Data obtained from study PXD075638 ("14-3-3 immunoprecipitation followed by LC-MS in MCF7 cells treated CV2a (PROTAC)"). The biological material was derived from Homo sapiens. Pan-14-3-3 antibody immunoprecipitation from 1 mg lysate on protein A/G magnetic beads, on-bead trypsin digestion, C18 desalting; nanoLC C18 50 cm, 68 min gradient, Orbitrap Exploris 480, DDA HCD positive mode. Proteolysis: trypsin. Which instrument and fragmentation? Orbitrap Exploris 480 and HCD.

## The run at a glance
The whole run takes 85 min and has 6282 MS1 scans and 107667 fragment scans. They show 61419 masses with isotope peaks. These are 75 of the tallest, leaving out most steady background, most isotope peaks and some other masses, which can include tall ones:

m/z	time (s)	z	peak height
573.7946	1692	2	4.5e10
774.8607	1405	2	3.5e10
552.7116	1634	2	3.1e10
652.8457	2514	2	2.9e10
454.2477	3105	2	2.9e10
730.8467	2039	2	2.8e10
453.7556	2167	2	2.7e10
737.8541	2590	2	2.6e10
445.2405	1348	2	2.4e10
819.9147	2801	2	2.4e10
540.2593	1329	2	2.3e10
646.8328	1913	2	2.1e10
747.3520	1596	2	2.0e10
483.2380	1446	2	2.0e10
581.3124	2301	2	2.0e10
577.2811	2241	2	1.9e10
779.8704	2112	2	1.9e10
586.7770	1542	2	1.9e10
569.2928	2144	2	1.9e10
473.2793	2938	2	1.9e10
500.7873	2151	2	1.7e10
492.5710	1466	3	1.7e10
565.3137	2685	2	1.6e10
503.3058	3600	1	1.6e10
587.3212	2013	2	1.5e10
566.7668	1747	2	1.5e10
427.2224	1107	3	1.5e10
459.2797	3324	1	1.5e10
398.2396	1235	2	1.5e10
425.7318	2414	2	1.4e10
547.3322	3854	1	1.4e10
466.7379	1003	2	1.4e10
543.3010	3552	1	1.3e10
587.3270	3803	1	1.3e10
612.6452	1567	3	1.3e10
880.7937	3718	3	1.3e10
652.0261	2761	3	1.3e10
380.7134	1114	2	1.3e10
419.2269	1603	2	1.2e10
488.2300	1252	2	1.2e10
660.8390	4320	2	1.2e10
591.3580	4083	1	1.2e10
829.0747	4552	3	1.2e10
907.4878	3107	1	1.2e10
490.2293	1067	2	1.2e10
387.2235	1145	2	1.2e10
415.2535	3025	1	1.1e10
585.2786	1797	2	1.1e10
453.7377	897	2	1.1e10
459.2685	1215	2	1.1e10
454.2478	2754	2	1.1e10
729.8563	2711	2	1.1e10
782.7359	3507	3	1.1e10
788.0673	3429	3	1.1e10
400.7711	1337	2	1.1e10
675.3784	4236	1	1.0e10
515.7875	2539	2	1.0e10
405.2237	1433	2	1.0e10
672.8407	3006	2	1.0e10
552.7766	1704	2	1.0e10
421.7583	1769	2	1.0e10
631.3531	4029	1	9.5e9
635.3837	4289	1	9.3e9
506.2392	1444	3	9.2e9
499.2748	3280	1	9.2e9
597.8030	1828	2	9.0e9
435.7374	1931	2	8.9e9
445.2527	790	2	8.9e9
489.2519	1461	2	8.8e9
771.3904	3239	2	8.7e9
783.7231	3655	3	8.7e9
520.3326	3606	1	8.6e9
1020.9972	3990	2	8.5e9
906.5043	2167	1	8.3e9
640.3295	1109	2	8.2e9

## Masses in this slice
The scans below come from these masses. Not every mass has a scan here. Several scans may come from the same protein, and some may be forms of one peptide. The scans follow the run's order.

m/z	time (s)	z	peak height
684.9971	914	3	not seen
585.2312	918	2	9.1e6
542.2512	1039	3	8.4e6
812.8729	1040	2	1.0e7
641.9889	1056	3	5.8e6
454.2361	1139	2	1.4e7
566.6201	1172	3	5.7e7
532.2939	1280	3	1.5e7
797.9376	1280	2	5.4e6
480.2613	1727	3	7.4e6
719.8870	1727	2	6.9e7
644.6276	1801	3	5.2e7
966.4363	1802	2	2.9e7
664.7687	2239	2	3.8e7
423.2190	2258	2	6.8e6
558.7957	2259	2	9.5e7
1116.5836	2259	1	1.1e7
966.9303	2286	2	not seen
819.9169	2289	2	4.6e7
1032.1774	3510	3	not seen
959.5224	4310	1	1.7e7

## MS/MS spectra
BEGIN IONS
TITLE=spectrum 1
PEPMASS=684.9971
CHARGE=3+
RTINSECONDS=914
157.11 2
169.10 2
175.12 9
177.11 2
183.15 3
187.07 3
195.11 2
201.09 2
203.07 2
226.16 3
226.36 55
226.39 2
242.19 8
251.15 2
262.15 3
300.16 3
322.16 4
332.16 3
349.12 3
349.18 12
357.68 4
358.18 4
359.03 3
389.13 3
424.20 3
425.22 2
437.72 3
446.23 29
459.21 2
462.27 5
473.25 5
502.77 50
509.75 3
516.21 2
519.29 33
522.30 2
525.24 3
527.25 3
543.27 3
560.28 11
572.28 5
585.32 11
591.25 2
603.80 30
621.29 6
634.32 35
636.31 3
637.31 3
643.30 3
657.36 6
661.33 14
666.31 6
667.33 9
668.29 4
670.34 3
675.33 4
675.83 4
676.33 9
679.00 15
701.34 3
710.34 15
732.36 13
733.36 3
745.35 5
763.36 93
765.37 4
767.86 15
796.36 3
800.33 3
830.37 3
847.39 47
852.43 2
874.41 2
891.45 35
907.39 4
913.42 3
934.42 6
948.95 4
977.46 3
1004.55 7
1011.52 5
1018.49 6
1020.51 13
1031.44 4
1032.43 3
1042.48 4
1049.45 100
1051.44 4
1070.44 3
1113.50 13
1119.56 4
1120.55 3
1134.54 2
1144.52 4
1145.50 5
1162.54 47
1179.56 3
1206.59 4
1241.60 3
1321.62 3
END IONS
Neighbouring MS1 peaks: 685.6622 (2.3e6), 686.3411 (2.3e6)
Matched peaks:
y1 175.12
y2 262.15
y3 349.18
y4 462.27
y5 519.29
y6 634.32
y7 763.36
y8 891.45
y8^2 446.23
y9 1004.55
y9^2 502.77
y10 1119.56
y11 1206.59
y11^2 603.80
y12 1321.62
y18^2 948.95
b4 473.25
b5 560.28
b6 661.33
b7 732.36
b8 847.39
b8^2 424.20
b9 934.42
b10 1049.45
b10^2 525.24
b11 1162.54
b13^2 710.34
b14^2 767.86
b15^2 796.36
y1-H2O 157.11
y3-NH3 332.16
y7-H2O 745.35
y8-NH3 874.41
y8-NH3^2 437.72
b6-H2O^2 322.16
b7-H2O^2 357.68
b7-NH3^2 358.18
b8-NH3 830.37
b9-NH3^2 459.21
b10-H2O 1031.44
b10-NH3 1032.43
b11-H2O 1144.52
b11-NH3 1145.50
b12-NH3^2 637.31
b13-H2O^2 701.34
a11 1134.54
parent-H2O^3 679.00
int. AD 187.07
int. DS 203.07
int. LK 242.19
int. ADSD 389.13
Potential peptides:
1. RSQTSTADSDLKEDGISSR | confident, 99%
Source protein: MAP/microtubule affinity-regulating kinase 3 (MARK3, P27448)

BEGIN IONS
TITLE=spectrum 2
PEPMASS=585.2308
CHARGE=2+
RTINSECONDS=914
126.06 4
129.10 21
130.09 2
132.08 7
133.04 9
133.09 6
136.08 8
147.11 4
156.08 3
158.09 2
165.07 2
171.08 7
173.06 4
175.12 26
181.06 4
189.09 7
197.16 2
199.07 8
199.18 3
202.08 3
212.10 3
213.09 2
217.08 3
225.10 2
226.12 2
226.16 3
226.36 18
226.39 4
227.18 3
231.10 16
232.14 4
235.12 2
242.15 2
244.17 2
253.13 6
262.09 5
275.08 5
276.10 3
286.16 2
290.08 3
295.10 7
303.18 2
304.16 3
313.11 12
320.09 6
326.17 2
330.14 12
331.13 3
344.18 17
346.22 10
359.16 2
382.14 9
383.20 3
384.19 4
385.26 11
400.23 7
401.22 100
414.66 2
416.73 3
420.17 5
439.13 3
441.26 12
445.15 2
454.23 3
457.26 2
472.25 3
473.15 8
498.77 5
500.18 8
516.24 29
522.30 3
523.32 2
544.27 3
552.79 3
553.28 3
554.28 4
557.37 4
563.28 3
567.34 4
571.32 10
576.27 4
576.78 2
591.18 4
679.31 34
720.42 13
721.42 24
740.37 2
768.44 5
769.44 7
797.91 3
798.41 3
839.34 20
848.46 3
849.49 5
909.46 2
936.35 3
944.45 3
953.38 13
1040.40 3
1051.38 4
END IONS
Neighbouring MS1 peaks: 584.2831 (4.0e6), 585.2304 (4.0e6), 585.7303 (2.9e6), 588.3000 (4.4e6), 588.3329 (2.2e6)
Matched peaks:
y1 175.12
y2 304.16
y3 401.22
y4 516.24
y5 679.31
y6 839.34
y6^2 420.17
y7 953.38
b2 217.08
b3 331.13
y1-NH3 158.09
y3-H2O 383.20
y3-NH3 384.19
y7-NH3 936.35
b2-H2O 199.07
b3-H2O 313.11
b4-H2O 473.15
a2 189.09
int. SN 202.08
int. DP 213.09
int. NC[Carbamidomethyl] 275.08
int. C[Carbamidomethyl]YD 439.13
Imm-C(cam) 133.04
Imm-Y 136.08
Potential peptides:
1. ESNC[Carbamidomethyl]YDPER | confident, 99%
Source protein: Clathrin heavy chain 1 (CLTC, Q00610)

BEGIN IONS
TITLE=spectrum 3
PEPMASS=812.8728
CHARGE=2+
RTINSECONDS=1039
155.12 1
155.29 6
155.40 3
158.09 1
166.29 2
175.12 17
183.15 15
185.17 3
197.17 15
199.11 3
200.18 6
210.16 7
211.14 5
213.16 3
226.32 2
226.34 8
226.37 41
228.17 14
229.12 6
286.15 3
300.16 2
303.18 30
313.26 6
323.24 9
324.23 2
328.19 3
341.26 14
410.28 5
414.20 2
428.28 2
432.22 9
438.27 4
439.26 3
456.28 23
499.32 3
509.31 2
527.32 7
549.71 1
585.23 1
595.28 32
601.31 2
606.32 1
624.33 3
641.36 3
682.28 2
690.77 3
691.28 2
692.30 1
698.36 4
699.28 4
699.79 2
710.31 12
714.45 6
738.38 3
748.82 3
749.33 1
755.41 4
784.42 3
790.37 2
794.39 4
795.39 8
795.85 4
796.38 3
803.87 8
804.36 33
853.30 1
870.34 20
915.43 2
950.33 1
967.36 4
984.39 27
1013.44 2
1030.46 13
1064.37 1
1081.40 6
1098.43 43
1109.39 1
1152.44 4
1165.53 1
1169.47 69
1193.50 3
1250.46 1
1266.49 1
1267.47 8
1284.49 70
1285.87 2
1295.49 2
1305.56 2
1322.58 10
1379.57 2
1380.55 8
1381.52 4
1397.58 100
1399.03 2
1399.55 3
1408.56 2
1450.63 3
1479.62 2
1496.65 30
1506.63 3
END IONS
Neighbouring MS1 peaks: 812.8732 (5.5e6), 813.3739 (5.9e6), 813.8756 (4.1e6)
Matched peaks:
y1 175.12
y2 303.18
y3 432.22
y4 595.28
y5 710.31
y6 870.34
y7 984.39
y8 1098.43
y8^2 549.71
y9 1169.47
y9^2 585.23
y10 1284.49
y11 1397.58
y12 1496.65
y12^2 748.82
b2 228.17
b3 341.26
b4 456.28
b5 527.32
b6 641.36
b7 755.41
b8 915.43
b9 1030.46
b11 1322.58
b12 1450.63
y1-NH3 158.09
y2-NH3 286.15
y5-H2O 692.30
y7-NH3 967.36
y8-NH3 1081.40
y9-NH3 1152.44
y10-H2O 1266.49
y10-NH3 1267.47
y11-H2O 1379.57
y11-NH3 1380.55
y11-NH3^2 690.77
y12-NH3 1479.62
b2-H2O 210.16
b2-NH3 211.14
b3-H2O 323.24
b3-NH3 324.23
b4-H2O 438.27
b4-NH3 439.26
b5-H2O 509.31
b6-NH3 624.33
b7-NH3 738.38
b9-NH3 1013.44
a2 200.18
a3 313.26
a5 499.32
parent-H2O^2 803.87
parent-NH3^2 804.36
int. VL-CO 185.17
int. VL 213.16
int. LD 229.12
int. LDA 300.16
int. VLD 328.19
Potential peptides:
1. KVLDANNC[Carbamidomethyl]DYEQR | confident, 99%
Source protein: MAP/microtubule affinity-regulating kinase 3 (MARK3, P27448)

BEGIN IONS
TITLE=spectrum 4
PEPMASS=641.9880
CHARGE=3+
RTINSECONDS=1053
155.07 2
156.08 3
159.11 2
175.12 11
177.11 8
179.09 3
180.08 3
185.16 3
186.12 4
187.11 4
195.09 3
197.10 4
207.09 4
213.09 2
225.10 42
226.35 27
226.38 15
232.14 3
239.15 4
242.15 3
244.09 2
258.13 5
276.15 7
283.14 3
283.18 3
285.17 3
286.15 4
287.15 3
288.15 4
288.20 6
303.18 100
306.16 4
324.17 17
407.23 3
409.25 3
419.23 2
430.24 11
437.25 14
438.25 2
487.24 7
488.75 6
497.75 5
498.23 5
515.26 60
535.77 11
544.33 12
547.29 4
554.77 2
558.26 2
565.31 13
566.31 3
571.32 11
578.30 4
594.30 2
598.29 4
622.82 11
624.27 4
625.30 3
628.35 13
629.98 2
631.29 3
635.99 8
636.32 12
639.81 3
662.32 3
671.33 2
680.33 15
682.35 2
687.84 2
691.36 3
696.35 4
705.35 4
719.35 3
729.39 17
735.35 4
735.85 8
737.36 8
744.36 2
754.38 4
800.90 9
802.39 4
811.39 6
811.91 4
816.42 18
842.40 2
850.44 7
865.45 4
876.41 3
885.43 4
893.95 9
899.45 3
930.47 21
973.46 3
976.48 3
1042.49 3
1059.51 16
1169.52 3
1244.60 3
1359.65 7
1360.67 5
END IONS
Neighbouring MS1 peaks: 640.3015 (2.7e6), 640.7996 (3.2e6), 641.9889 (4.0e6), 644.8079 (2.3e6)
Matched peaks:
y1 175.12
y2 303.18
y4 515.26
y4^2 258.13
y5 628.35
y6 729.39
y7 816.42
y8 930.47
y9 1059.51
y10^2 594.30
y11 1244.60
y11^2 622.82
y12 1359.65
y13^2 744.36
y14^2 800.90
y15^2 850.44
y16^2 893.95
b2 225.10
b3 324.17
b4 437.25
b5 565.31
b6 680.33
b7 737.36
b8 865.45
b9^2 497.75
b10^2 554.77
b11^2 598.29
b13^2 705.35
b15^2 811.39
y2-H2O 285.17
y2-NH3 286.15
y4-NH3 498.23
y9-NH3 1042.49
y12-H2O^2 671.33
y13-H2O^2 735.35
y13-NH3^2 735.85
y16-NH3^2 885.43
b2-H2O 207.09
b3-H2O 306.16
b4-H2O 419.23
b5-H2O 547.29
b6-H2O 662.32
b7-H2O 719.35
b9-H2O 976.48
b9-H2O^2 488.75
b12-H2O^2 639.81
b13-H2O^2 696.35
b15-H2O^2 802.39
a2 197.10
a4 409.25
parent-H2O^3 635.99
parent-NH3^3 636.32
int. SV-CO 159.11
int. GK 186.12
int. SV 187.11
int. PD 213.09
int. IQ 242.15
int. QN[Deamidated] 244.09
Potential peptides:
1. HSVIQN[Deamidated]GKENSTIPDQR | confident, 99%
Source protein: MAP/microtubule affinity-regulating kinase 3 (MARK3, P27448)

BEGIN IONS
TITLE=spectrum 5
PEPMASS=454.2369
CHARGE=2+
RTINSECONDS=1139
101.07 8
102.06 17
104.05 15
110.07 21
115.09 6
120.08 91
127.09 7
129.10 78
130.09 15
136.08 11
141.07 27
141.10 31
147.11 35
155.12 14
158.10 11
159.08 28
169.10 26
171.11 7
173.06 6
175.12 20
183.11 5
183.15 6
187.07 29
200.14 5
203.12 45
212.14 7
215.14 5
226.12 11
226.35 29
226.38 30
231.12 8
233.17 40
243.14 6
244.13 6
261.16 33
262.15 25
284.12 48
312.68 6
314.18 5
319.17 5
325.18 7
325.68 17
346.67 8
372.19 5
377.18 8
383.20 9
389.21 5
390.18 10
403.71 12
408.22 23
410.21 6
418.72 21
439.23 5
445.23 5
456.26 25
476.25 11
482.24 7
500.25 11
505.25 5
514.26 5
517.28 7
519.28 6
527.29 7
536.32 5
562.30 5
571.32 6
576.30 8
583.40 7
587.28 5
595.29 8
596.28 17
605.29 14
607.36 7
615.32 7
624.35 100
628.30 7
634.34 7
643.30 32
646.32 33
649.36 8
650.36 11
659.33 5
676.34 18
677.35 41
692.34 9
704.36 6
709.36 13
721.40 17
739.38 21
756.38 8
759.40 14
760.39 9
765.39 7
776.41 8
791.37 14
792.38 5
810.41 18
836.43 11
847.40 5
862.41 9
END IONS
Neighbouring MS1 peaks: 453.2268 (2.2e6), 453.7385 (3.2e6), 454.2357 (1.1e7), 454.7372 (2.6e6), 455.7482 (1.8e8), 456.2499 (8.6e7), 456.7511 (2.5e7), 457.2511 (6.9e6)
Matched peaks:
y1 175.12
y2 262.15
y3 319.17
y4 482.24
y5 596.28
y6 709.36
y7^2 403.71
b6 646.32
y6-NH3 692.34
y6-NH3^2 346.67
b4-H2O 408.22
a2 171.11
parent-H2O^2 445.23
Imm-Y 136.08
Potential peptides:
1. TPLNYGSR | fairly confident, 90%
Source protein: Exophilin-5 (EXPH5, Q8NEV8)

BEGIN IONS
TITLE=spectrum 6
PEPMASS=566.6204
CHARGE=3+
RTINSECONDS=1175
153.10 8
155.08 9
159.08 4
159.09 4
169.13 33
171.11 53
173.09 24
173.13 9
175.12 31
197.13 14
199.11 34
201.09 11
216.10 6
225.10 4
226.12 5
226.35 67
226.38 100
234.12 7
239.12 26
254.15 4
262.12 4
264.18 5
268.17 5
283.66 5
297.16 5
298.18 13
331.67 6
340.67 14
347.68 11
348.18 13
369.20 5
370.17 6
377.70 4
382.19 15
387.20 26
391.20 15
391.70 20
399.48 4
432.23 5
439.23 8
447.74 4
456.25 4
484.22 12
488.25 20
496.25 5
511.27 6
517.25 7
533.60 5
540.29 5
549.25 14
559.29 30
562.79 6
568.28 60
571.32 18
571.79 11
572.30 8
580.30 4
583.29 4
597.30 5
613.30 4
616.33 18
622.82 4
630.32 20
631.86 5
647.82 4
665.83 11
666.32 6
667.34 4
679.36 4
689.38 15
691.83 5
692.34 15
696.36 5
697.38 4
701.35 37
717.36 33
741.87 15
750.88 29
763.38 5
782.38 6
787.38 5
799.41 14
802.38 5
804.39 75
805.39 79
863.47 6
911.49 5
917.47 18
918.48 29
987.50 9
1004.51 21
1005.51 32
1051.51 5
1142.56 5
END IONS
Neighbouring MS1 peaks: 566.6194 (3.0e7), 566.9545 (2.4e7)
Matched peaks:
y1 175.12
y3 387.20
y4 488.25
y5 559.29
y6 630.32
y7 717.36
y8 804.39
y9 917.47
y10 1004.51
b2 199.11
b3 298.18
b7^2 347.68
b8^2 391.20
b9^2 447.74
y3-NH3 370.17
y6-NH3 613.30
b8-H2O 763.38
b8-H2O^2 382.19
a2 171.11
int. PVA 268.17
int. THSI 439.23
Potential peptides:
1. TPVASTHSISSAATPDR | confident, 99%
Source protein: MAP/microtubule affinity-regulating kinase 3 (MARK3, P27448)

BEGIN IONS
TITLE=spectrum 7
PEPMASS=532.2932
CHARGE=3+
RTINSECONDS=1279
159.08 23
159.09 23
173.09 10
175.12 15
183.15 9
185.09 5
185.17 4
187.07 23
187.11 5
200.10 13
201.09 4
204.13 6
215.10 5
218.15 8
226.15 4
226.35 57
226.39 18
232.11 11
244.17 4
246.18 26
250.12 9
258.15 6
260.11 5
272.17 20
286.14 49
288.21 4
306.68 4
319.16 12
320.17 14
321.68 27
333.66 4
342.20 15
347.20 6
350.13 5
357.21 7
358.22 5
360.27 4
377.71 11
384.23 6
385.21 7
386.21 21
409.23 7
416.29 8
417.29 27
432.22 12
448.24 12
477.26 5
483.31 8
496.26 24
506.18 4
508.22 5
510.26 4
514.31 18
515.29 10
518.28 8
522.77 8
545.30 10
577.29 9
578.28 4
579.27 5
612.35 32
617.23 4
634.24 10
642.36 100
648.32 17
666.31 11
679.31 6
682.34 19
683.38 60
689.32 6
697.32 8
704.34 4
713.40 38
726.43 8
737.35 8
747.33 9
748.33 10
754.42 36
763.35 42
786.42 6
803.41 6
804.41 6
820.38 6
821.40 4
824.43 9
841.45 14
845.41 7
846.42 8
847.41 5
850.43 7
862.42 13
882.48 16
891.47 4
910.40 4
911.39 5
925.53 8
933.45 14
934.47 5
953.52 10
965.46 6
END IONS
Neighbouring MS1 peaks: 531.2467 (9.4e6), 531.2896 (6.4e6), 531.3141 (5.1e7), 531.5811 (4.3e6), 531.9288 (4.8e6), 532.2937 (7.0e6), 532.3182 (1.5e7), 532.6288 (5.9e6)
Matched peaks:
y1 175.12
y3 432.22
y4 545.30
y5 642.36
y5^2 321.68
y6 713.40
y6^2 357.21
y7 841.45
b3 384.23
b4 483.31
b5 612.35
b5^2 306.68
b6 683.38
b6^2 342.20
b7 754.42
b7^2 377.71
b8 882.48
b9 953.52
b9^2 477.26
y7-NH3 824.43
y8-NH3^2 448.24
a7 726.43
a9 925.53
Potential peptides:
1. RQVVEAAQAPIQER | confident, 99%
Source protein: Ladinin-1 (LAD1, O00515)

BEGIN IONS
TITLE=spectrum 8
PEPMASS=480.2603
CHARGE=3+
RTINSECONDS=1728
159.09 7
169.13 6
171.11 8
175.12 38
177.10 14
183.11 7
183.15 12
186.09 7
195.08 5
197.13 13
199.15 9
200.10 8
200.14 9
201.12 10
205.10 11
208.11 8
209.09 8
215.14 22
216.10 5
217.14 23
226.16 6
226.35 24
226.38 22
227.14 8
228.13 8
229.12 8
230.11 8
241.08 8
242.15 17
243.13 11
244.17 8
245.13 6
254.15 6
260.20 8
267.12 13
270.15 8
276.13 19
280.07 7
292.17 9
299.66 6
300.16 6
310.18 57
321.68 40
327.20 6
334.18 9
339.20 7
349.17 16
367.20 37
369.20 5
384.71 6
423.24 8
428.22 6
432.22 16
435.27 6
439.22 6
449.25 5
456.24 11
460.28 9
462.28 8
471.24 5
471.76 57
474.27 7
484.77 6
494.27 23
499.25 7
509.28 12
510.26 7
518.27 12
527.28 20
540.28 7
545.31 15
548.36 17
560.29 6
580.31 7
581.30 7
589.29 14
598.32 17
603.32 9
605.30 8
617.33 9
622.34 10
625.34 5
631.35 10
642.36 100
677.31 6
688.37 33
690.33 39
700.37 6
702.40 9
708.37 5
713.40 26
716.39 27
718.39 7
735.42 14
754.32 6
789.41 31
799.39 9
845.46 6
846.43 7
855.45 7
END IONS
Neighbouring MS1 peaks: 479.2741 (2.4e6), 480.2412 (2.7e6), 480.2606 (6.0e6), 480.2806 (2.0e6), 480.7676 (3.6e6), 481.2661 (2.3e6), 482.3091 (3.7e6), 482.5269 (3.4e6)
Against scan 7, the neutral mass is about 156.10 Da lighter. The peaks in common include scan 7's y1, y3, y4, y5, y5^2 and y6. Moved by the same mass: that scan's b3 to 228.13 (b2 here), b4 to 327.20 (b3 here), b6 to 527.28 (b5 here), b7 to 598.32 (b6 here).
Matched peaks:
y1 175.12
y3 432.22
y4 545.31
y5 642.36
y5^2 321.68
y6 713.40
b2 228.13
b3 327.20
b5 527.28
b6 598.32
b3-NH3 310.18
b4-NH3 439.22
b5-H2O 509.28
b5-NH3 510.26
b6-H2O 580.31
b7-H2O 708.37
a2 200.14
Potential peptides:
1. QVVEAAQAPIQER | confident, 99%
Source protein: Ladinin-1 (LAD1, O00515)
Likely also present: QPLQATFR, 2+, precursor 480.77. Ions: b3 339.20, y4 494.27, y5 622.34, y6 735.42

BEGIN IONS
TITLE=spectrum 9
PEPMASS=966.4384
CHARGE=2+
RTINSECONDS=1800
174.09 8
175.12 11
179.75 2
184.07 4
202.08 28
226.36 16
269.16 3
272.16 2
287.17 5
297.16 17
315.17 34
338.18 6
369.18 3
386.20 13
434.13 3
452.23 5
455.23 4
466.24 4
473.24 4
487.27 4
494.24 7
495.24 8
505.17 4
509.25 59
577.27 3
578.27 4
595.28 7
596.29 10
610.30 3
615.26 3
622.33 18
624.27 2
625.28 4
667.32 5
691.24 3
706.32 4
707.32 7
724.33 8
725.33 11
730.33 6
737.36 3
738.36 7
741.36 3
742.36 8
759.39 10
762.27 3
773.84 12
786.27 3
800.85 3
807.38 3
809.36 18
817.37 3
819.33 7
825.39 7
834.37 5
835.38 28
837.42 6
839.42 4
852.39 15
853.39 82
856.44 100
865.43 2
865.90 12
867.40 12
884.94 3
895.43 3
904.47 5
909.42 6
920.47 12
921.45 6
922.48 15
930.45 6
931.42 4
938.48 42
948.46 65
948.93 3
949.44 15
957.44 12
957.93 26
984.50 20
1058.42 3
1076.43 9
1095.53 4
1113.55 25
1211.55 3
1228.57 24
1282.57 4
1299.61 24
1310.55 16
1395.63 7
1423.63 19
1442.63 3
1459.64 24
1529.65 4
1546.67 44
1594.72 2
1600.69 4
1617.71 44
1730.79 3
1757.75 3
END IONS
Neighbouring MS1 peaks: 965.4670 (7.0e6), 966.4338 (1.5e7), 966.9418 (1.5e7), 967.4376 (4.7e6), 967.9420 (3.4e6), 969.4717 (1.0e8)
Matched peaks:
y1 175.12
y2 338.18
y3 452.23
y4 509.25
y5 622.33
y6 759.39
y7 856.44
y8 984.50
y9 1113.55
y10 1228.57
y11 1299.61
y12 1459.64
y12^2 730.33
y13 1546.67
y13^2 773.84
y14 1617.71
y14^2 809.36
y15 1730.79
y15^2 865.90
y16^2 909.42
b2 202.08
b3 315.17
b4 386.20
b5 473.24
b8 819.33
b10 1076.43
b12 1310.55
b13 1423.63
b16 1757.75
y6-NH3 742.36
y7-NH3 839.42
y9-H2O 1095.53
y10-NH3 1211.55
y13-NH3 1529.65
y14-NH3 1600.69
y14-NH3^2 800.85
b2-H2O 184.07
b3-H2O 297.16
b4-NH3 369.18
b5-H2O 455.23
b6-H2O 615.26
b10-H2O 1058.42
a2 174.09
a3 287.17
a13 1395.63
parent-H2O^2 957.44
parent-NH3^2 957.93
int. SIA 272.16
int. SC[Carbamidomethyl]AD 434.13
Potential peptides:
1. NSIASC[Carbamidomethyl]ADEQPHIGNYR | confident, 99%
Source protein: MAP/microtubule affinity-regulating kinase 3 (MARK3, P27448)

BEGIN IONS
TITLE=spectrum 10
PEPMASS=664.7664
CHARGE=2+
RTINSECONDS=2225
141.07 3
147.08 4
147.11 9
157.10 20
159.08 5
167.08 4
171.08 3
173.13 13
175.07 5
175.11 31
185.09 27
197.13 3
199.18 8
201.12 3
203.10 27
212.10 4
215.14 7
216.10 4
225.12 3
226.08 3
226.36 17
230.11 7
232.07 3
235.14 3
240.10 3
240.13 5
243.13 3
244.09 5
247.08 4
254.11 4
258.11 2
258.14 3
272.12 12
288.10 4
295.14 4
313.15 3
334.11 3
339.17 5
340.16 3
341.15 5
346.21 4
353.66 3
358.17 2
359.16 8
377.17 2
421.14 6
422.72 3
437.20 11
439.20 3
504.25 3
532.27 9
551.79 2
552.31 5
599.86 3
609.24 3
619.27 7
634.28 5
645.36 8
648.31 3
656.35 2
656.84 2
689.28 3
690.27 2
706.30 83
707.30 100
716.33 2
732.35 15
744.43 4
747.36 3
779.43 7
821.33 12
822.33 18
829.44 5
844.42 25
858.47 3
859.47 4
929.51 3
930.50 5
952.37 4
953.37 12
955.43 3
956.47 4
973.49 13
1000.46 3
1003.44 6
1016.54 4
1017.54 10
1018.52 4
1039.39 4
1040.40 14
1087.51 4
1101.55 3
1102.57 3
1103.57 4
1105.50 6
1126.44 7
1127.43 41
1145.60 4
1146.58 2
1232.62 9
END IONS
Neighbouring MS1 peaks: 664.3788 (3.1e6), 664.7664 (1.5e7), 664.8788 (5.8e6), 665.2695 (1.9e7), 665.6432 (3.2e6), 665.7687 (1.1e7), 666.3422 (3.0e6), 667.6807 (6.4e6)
Matched peaks:
y3 437.20
y5 609.24
y6 706.30
y6^2 353.66
y7 821.33
y8 952.37
y9 1039.39
y10 1126.44
b2 203.10
b4 377.17
y6-NH3 689.28
b2-H2O 185.09
b3-H2O 272.12
b4-H2O 359.16
a2 175.11
int. SMD 334.11
int. SSMD 421.14
Potential peptides:
1. TTSSMDPGDMMR | confident, 99%
Source protein: MAP/microtubule affinity-regulating kinase 3 (MARK3, P27448)

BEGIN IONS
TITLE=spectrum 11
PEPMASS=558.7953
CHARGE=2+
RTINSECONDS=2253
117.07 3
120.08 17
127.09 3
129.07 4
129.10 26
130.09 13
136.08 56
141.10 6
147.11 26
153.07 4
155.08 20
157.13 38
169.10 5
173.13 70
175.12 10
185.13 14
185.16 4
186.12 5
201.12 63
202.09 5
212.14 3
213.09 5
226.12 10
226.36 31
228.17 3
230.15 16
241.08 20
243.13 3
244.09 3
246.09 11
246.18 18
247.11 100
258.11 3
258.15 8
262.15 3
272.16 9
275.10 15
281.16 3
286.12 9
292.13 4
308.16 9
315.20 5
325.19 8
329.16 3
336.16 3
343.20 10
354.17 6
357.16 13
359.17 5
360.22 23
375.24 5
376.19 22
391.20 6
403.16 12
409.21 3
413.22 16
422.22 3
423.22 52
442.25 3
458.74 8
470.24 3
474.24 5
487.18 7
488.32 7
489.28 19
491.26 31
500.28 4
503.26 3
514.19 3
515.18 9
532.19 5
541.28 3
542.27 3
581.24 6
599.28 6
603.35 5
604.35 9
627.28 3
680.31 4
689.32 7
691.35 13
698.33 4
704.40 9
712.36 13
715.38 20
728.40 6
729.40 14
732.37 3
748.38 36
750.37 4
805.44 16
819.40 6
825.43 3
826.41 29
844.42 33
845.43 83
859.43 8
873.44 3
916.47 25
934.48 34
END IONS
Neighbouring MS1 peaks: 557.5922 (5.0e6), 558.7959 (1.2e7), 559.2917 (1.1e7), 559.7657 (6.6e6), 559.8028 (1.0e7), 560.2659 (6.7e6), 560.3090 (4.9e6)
Matched peaks:
y1 175.12
y4 376.19
y5 489.28
y7 691.35
y8 748.38
y9 845.43
y9^2 423.22
y10 916.47
y10^2 458.74
b2 201.12
b3 272.16
a2 173.13
int. APG 226.12
int. LGS 258.15
int. PGM 286.12
int. APGM 357.16
int. PGMAL 470.24
Potential peptides:
1. SLAPGMALGSGR | confident, 99%
Source protein: Ladinin-1 (LAD1, O00515)

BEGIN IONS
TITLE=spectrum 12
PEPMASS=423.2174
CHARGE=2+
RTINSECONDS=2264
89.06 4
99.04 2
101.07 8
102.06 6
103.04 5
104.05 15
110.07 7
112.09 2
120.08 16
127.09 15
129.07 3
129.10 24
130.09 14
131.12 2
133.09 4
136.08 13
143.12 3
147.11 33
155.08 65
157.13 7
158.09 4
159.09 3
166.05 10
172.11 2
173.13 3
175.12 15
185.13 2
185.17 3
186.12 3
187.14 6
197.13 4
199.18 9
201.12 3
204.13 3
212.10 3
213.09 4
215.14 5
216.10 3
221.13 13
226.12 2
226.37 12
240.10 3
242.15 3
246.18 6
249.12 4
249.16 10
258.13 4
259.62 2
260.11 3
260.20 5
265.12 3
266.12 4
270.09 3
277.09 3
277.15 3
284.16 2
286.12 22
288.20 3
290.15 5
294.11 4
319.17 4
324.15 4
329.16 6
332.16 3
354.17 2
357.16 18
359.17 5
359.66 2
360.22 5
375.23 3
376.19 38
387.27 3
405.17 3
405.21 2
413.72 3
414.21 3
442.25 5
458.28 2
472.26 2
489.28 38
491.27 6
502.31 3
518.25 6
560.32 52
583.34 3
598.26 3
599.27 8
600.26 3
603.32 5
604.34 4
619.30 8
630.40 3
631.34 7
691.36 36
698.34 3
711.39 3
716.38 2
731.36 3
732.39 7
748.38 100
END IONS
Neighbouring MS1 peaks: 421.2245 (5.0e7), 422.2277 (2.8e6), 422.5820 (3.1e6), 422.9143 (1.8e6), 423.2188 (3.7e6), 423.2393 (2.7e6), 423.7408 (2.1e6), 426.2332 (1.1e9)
Relative to scan 11, this peptide measures about 271.16 Da lighter. The two peak together, so the shorter may have broken off the longer in the ion source. Shared peaks include that scan's y1, y4, y5, y7 and y8.
Matched peaks:
y1 175.12
y3 319.17
y4 376.19
y5 489.28
y6 560.32
y7 691.36
y8 748.38
b2 155.08
b3 286.12
b4 357.16
y1-NH3 158.09
y4-NH3 359.17
y8-NH3 731.36
a2 127.09
a3 258.13
a4 329.16
parent-H2O^2 414.21
int. AL-CO 157.13
int. AL 185.13
int. ALG 242.15
int. GMA 260.11
Imm-M 104.05
Imm-R-NH3 112.09
Potential peptides:
1. PGMALGSGR | confident, 99%
Source protein: Ladinin-1 (LAD1, O00515)

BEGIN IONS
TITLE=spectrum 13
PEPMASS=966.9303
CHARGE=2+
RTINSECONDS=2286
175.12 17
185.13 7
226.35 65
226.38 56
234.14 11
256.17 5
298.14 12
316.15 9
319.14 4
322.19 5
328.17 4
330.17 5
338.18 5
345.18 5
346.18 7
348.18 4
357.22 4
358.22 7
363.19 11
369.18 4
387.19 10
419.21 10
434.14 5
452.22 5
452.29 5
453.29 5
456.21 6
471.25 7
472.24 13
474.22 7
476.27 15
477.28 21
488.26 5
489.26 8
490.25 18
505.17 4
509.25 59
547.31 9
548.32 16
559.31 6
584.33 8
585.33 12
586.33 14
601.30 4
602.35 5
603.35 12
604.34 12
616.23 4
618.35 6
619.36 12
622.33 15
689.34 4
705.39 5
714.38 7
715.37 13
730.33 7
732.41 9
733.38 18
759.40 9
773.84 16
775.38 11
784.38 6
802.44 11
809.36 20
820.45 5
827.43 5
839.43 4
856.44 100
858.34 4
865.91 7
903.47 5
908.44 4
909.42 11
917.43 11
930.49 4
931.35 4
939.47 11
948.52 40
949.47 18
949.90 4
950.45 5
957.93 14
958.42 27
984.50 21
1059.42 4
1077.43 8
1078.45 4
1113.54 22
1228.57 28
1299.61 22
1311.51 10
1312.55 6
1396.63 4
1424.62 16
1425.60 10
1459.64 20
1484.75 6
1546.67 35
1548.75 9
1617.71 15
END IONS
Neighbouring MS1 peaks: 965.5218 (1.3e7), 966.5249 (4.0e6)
Against scan 9, this peptide measures about 0.98 Da heavier. Shared peaks include that scan's y12, y12^2, y13, y13^2, y14, y14^2, y15^2 and y16^2. Moved by the same mass: scan 9's b3 to 316.15, b4 to 387.19, b5 to 474.22, b10 to 1077.43, b12 to 1311.51.
Matched peaks:
y1 175.12
y2 338.18
y3 452.22
y4 509.25
y5 622.33
y6 759.40
y7 856.44
y8 984.50
y9 1113.54
y10 1228.57
y11 1299.61
y12 1459.64
y12^2 730.33
y13 1546.67
y13^2 773.84
y14 1617.71
y14^2 809.36
y15^2 865.91
y16^2 909.42
b3 316.15
b4 387.19
b5 474.22
b10 1077.43
b12 1311.51
b13 1424.62
y7-NH3 839.43
b3-H2O 298.14
b4-H2O 369.18
b5-H2O 456.21
b6-H2O 616.23
b9-H2O 931.35
b10-H2O 1059.42
parent-H2O^2 957.93
parent-NH3^2 958.42
int. IA 185.13
int. SC[Carbamidomethyl]AD 434.14
Potential peptides:
1. N[Deamidated]SIASC[Carbamidomethyl]ADEQPHIGNYR | confident, 99%
Source protein: MAP/microtubule affinity-regulating kinase 3 (MARK3, P27448)

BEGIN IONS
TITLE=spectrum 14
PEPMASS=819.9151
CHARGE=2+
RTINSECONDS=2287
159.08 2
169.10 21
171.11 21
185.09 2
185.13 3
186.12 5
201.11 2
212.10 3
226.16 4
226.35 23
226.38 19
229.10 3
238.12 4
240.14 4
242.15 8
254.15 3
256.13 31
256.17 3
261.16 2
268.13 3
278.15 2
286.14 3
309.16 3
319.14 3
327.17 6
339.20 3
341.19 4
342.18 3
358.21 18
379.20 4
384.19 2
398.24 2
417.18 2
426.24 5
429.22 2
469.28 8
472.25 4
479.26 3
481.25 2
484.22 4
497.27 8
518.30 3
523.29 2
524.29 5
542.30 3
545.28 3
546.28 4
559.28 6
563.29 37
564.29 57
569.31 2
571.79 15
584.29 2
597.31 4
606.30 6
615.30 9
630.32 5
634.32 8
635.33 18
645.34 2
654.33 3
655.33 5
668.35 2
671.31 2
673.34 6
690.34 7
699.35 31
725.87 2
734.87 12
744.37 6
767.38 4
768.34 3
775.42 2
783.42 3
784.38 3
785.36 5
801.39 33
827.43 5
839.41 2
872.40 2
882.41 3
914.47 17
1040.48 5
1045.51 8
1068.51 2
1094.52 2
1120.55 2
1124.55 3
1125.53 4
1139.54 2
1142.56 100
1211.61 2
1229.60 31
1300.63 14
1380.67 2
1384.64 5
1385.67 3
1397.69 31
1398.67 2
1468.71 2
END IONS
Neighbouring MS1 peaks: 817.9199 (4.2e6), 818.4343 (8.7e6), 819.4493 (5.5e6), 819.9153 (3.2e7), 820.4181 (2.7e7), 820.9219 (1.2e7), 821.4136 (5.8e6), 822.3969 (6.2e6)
Matched peaks:
y2 261.16
y3 358.21
y4 472.25
y5 559.28
y6 630.32
y7 744.37
y8 801.39
y9 914.47
y10 1045.51
y11 1142.56
y11^2 571.79
y12 1229.60
y12^2 615.30
y13 1300.63
y14 1397.69
y14^2 699.35
y15 1468.71
y15^2 734.87
b2 171.11
b3 242.15
b4 339.20
b6 497.27
y3-NH3 341.19
y11-H2O 1124.55
y11-NH3 1125.53
y12-H2O^2 606.30
y14-NH3 1380.67
y14-H2O^2 690.34
y15-H2O^2 725.87
b6-H2O 479.26
a6 469.28
int. AS 159.08
int. AP 169.10
int. SP 185.09
int. IA 185.13
int. PM-CO 201.11
int. NP 212.10
int. PM 229.10
int. PAS-H2O 238.12
int. APA 240.14
int. PAS 256.13
int. APAS 327.17
int. PML 342.18
int. SPML 429.22
int. PASPM 484.22
int. PMLGNA 584.29
int. PASPML 597.31
Potential peptides:
1. GIAPASPMLGNASNPNK | confident, 99%
Source protein: MAP/microtubule affinity-regulating kinase 3 (MARK3, P27448)

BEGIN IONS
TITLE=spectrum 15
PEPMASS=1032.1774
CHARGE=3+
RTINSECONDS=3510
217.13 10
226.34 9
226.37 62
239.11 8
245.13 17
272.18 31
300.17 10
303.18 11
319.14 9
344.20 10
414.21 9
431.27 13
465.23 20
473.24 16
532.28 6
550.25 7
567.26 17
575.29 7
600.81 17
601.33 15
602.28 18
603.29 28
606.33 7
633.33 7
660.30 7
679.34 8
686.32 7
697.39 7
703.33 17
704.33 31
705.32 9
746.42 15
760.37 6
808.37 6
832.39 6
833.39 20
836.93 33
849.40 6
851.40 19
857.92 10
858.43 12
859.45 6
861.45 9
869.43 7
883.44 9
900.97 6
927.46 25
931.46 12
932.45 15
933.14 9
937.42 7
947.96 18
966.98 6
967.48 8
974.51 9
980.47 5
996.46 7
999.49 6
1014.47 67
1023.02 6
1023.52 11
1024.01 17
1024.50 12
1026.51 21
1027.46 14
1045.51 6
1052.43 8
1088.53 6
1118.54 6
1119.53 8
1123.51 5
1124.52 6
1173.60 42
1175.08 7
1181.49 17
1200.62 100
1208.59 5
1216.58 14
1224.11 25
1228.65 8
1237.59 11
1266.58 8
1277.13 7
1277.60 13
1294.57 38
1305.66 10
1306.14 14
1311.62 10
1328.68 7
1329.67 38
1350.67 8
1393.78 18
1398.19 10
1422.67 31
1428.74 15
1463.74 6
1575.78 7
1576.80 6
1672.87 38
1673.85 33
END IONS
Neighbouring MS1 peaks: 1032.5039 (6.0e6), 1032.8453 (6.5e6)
Matched peaks:
y3 431.27
y5 633.33
y6 746.42
y7 861.45
y8 974.51
y10 1200.62
y10^2 600.81
y11 1329.67
y12 1428.74
y13 1575.78
y14 1672.87
y14^2 836.93
y15^2 900.97
y20^2 1208.59
y21^2 1277.13
y22^2 1305.66
y24^2 1398.19
y24^3 932.45
b2 300.17
b3 414.21
b6 679.34
b7 808.37
b8 937.42
b9 1052.43
b10 1181.49
b11 1294.57
b12 1422.67
b13^2 760.37
b15^2 883.44
b16^2 947.96
b17^2 996.46
b20^2 1175.08
b12-NH3^2 703.33
b22-NH3^2 1266.58
a2 272.18
parent-NH3^3 1026.51
int. PF-CO 217.13
int. PF 245.13
int. PFV 344.20
int. PFVE 473.24
Potential peptides:
1. WINAGHEEDELKPFVEPELDISDQKR | confident, 99%
Source protein: MAP/microtubule affinity-regulating kinase 3 (MARK3, P27448)

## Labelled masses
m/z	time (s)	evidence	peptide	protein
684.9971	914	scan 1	RSQTSTADSDLKEDGISSR	MARK3
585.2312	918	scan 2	ESNC[Carbamidomethyl]YDPER	CLTC
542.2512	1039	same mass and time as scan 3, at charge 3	KVLDANNC[Carbamidomethyl]DYEQR	MARK3
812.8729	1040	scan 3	KVLDANNC[Carbamidomethyl]DYEQR	MARK3
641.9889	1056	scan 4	HSVIQN[Deamidated]GKENSTIPDQR	MARK3
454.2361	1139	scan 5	TPLNYGSR	EXPH5
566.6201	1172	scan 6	TPVASTHSISSAATPDR	MARK3
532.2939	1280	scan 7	RQVVEAAQAPIQER	LAD1
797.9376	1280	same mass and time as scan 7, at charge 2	RQVVEAAQAPIQER	LAD1
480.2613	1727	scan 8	QVVEAAQAPIQER	LAD1
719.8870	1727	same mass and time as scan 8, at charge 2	QVVEAAQAPIQER	LAD1
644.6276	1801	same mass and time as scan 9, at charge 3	NSIASC[Carbamidomethyl]ADEQPHIGNYR	MARK3
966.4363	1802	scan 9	NSIASC[Carbamidomethyl]ADEQPHIGNYR	MARK3
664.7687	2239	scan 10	TTSSMDPGDMMR	MARK3
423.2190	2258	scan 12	PGMALGSGR	LAD1
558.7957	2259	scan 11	SLAPGMALGSGR	LAD1
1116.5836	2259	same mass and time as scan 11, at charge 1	SLAPGMALGSGR	LAD1
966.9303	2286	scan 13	N[Deamidated]SIASC[Carbamidomethyl]ADEQPHIGNYR	MARK3
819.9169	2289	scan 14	GIAPASPMLGNASNPNK	MARK3
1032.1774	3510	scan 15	WINAGHEEDELKPFVEPELDISDQKR	MARK3
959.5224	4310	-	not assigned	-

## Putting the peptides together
- Scans 1, 3, 4, 6, 9, 10, 13, 14 and 15: 8 peptides of MAP/microtubule affinity-regulating kinase 3 (MARK3, P27448). These scans cover residues 41-57, 306-331, 435-453, 464-480, 519-552, 666-677 and 681-693 of its 753 residues.
- Scans 7, 8, 11 and 12: 4 peptides of Ladinin-1 (LAD1, O00515). These scans cover residues 99-112 and 242-253 of its 517 residues.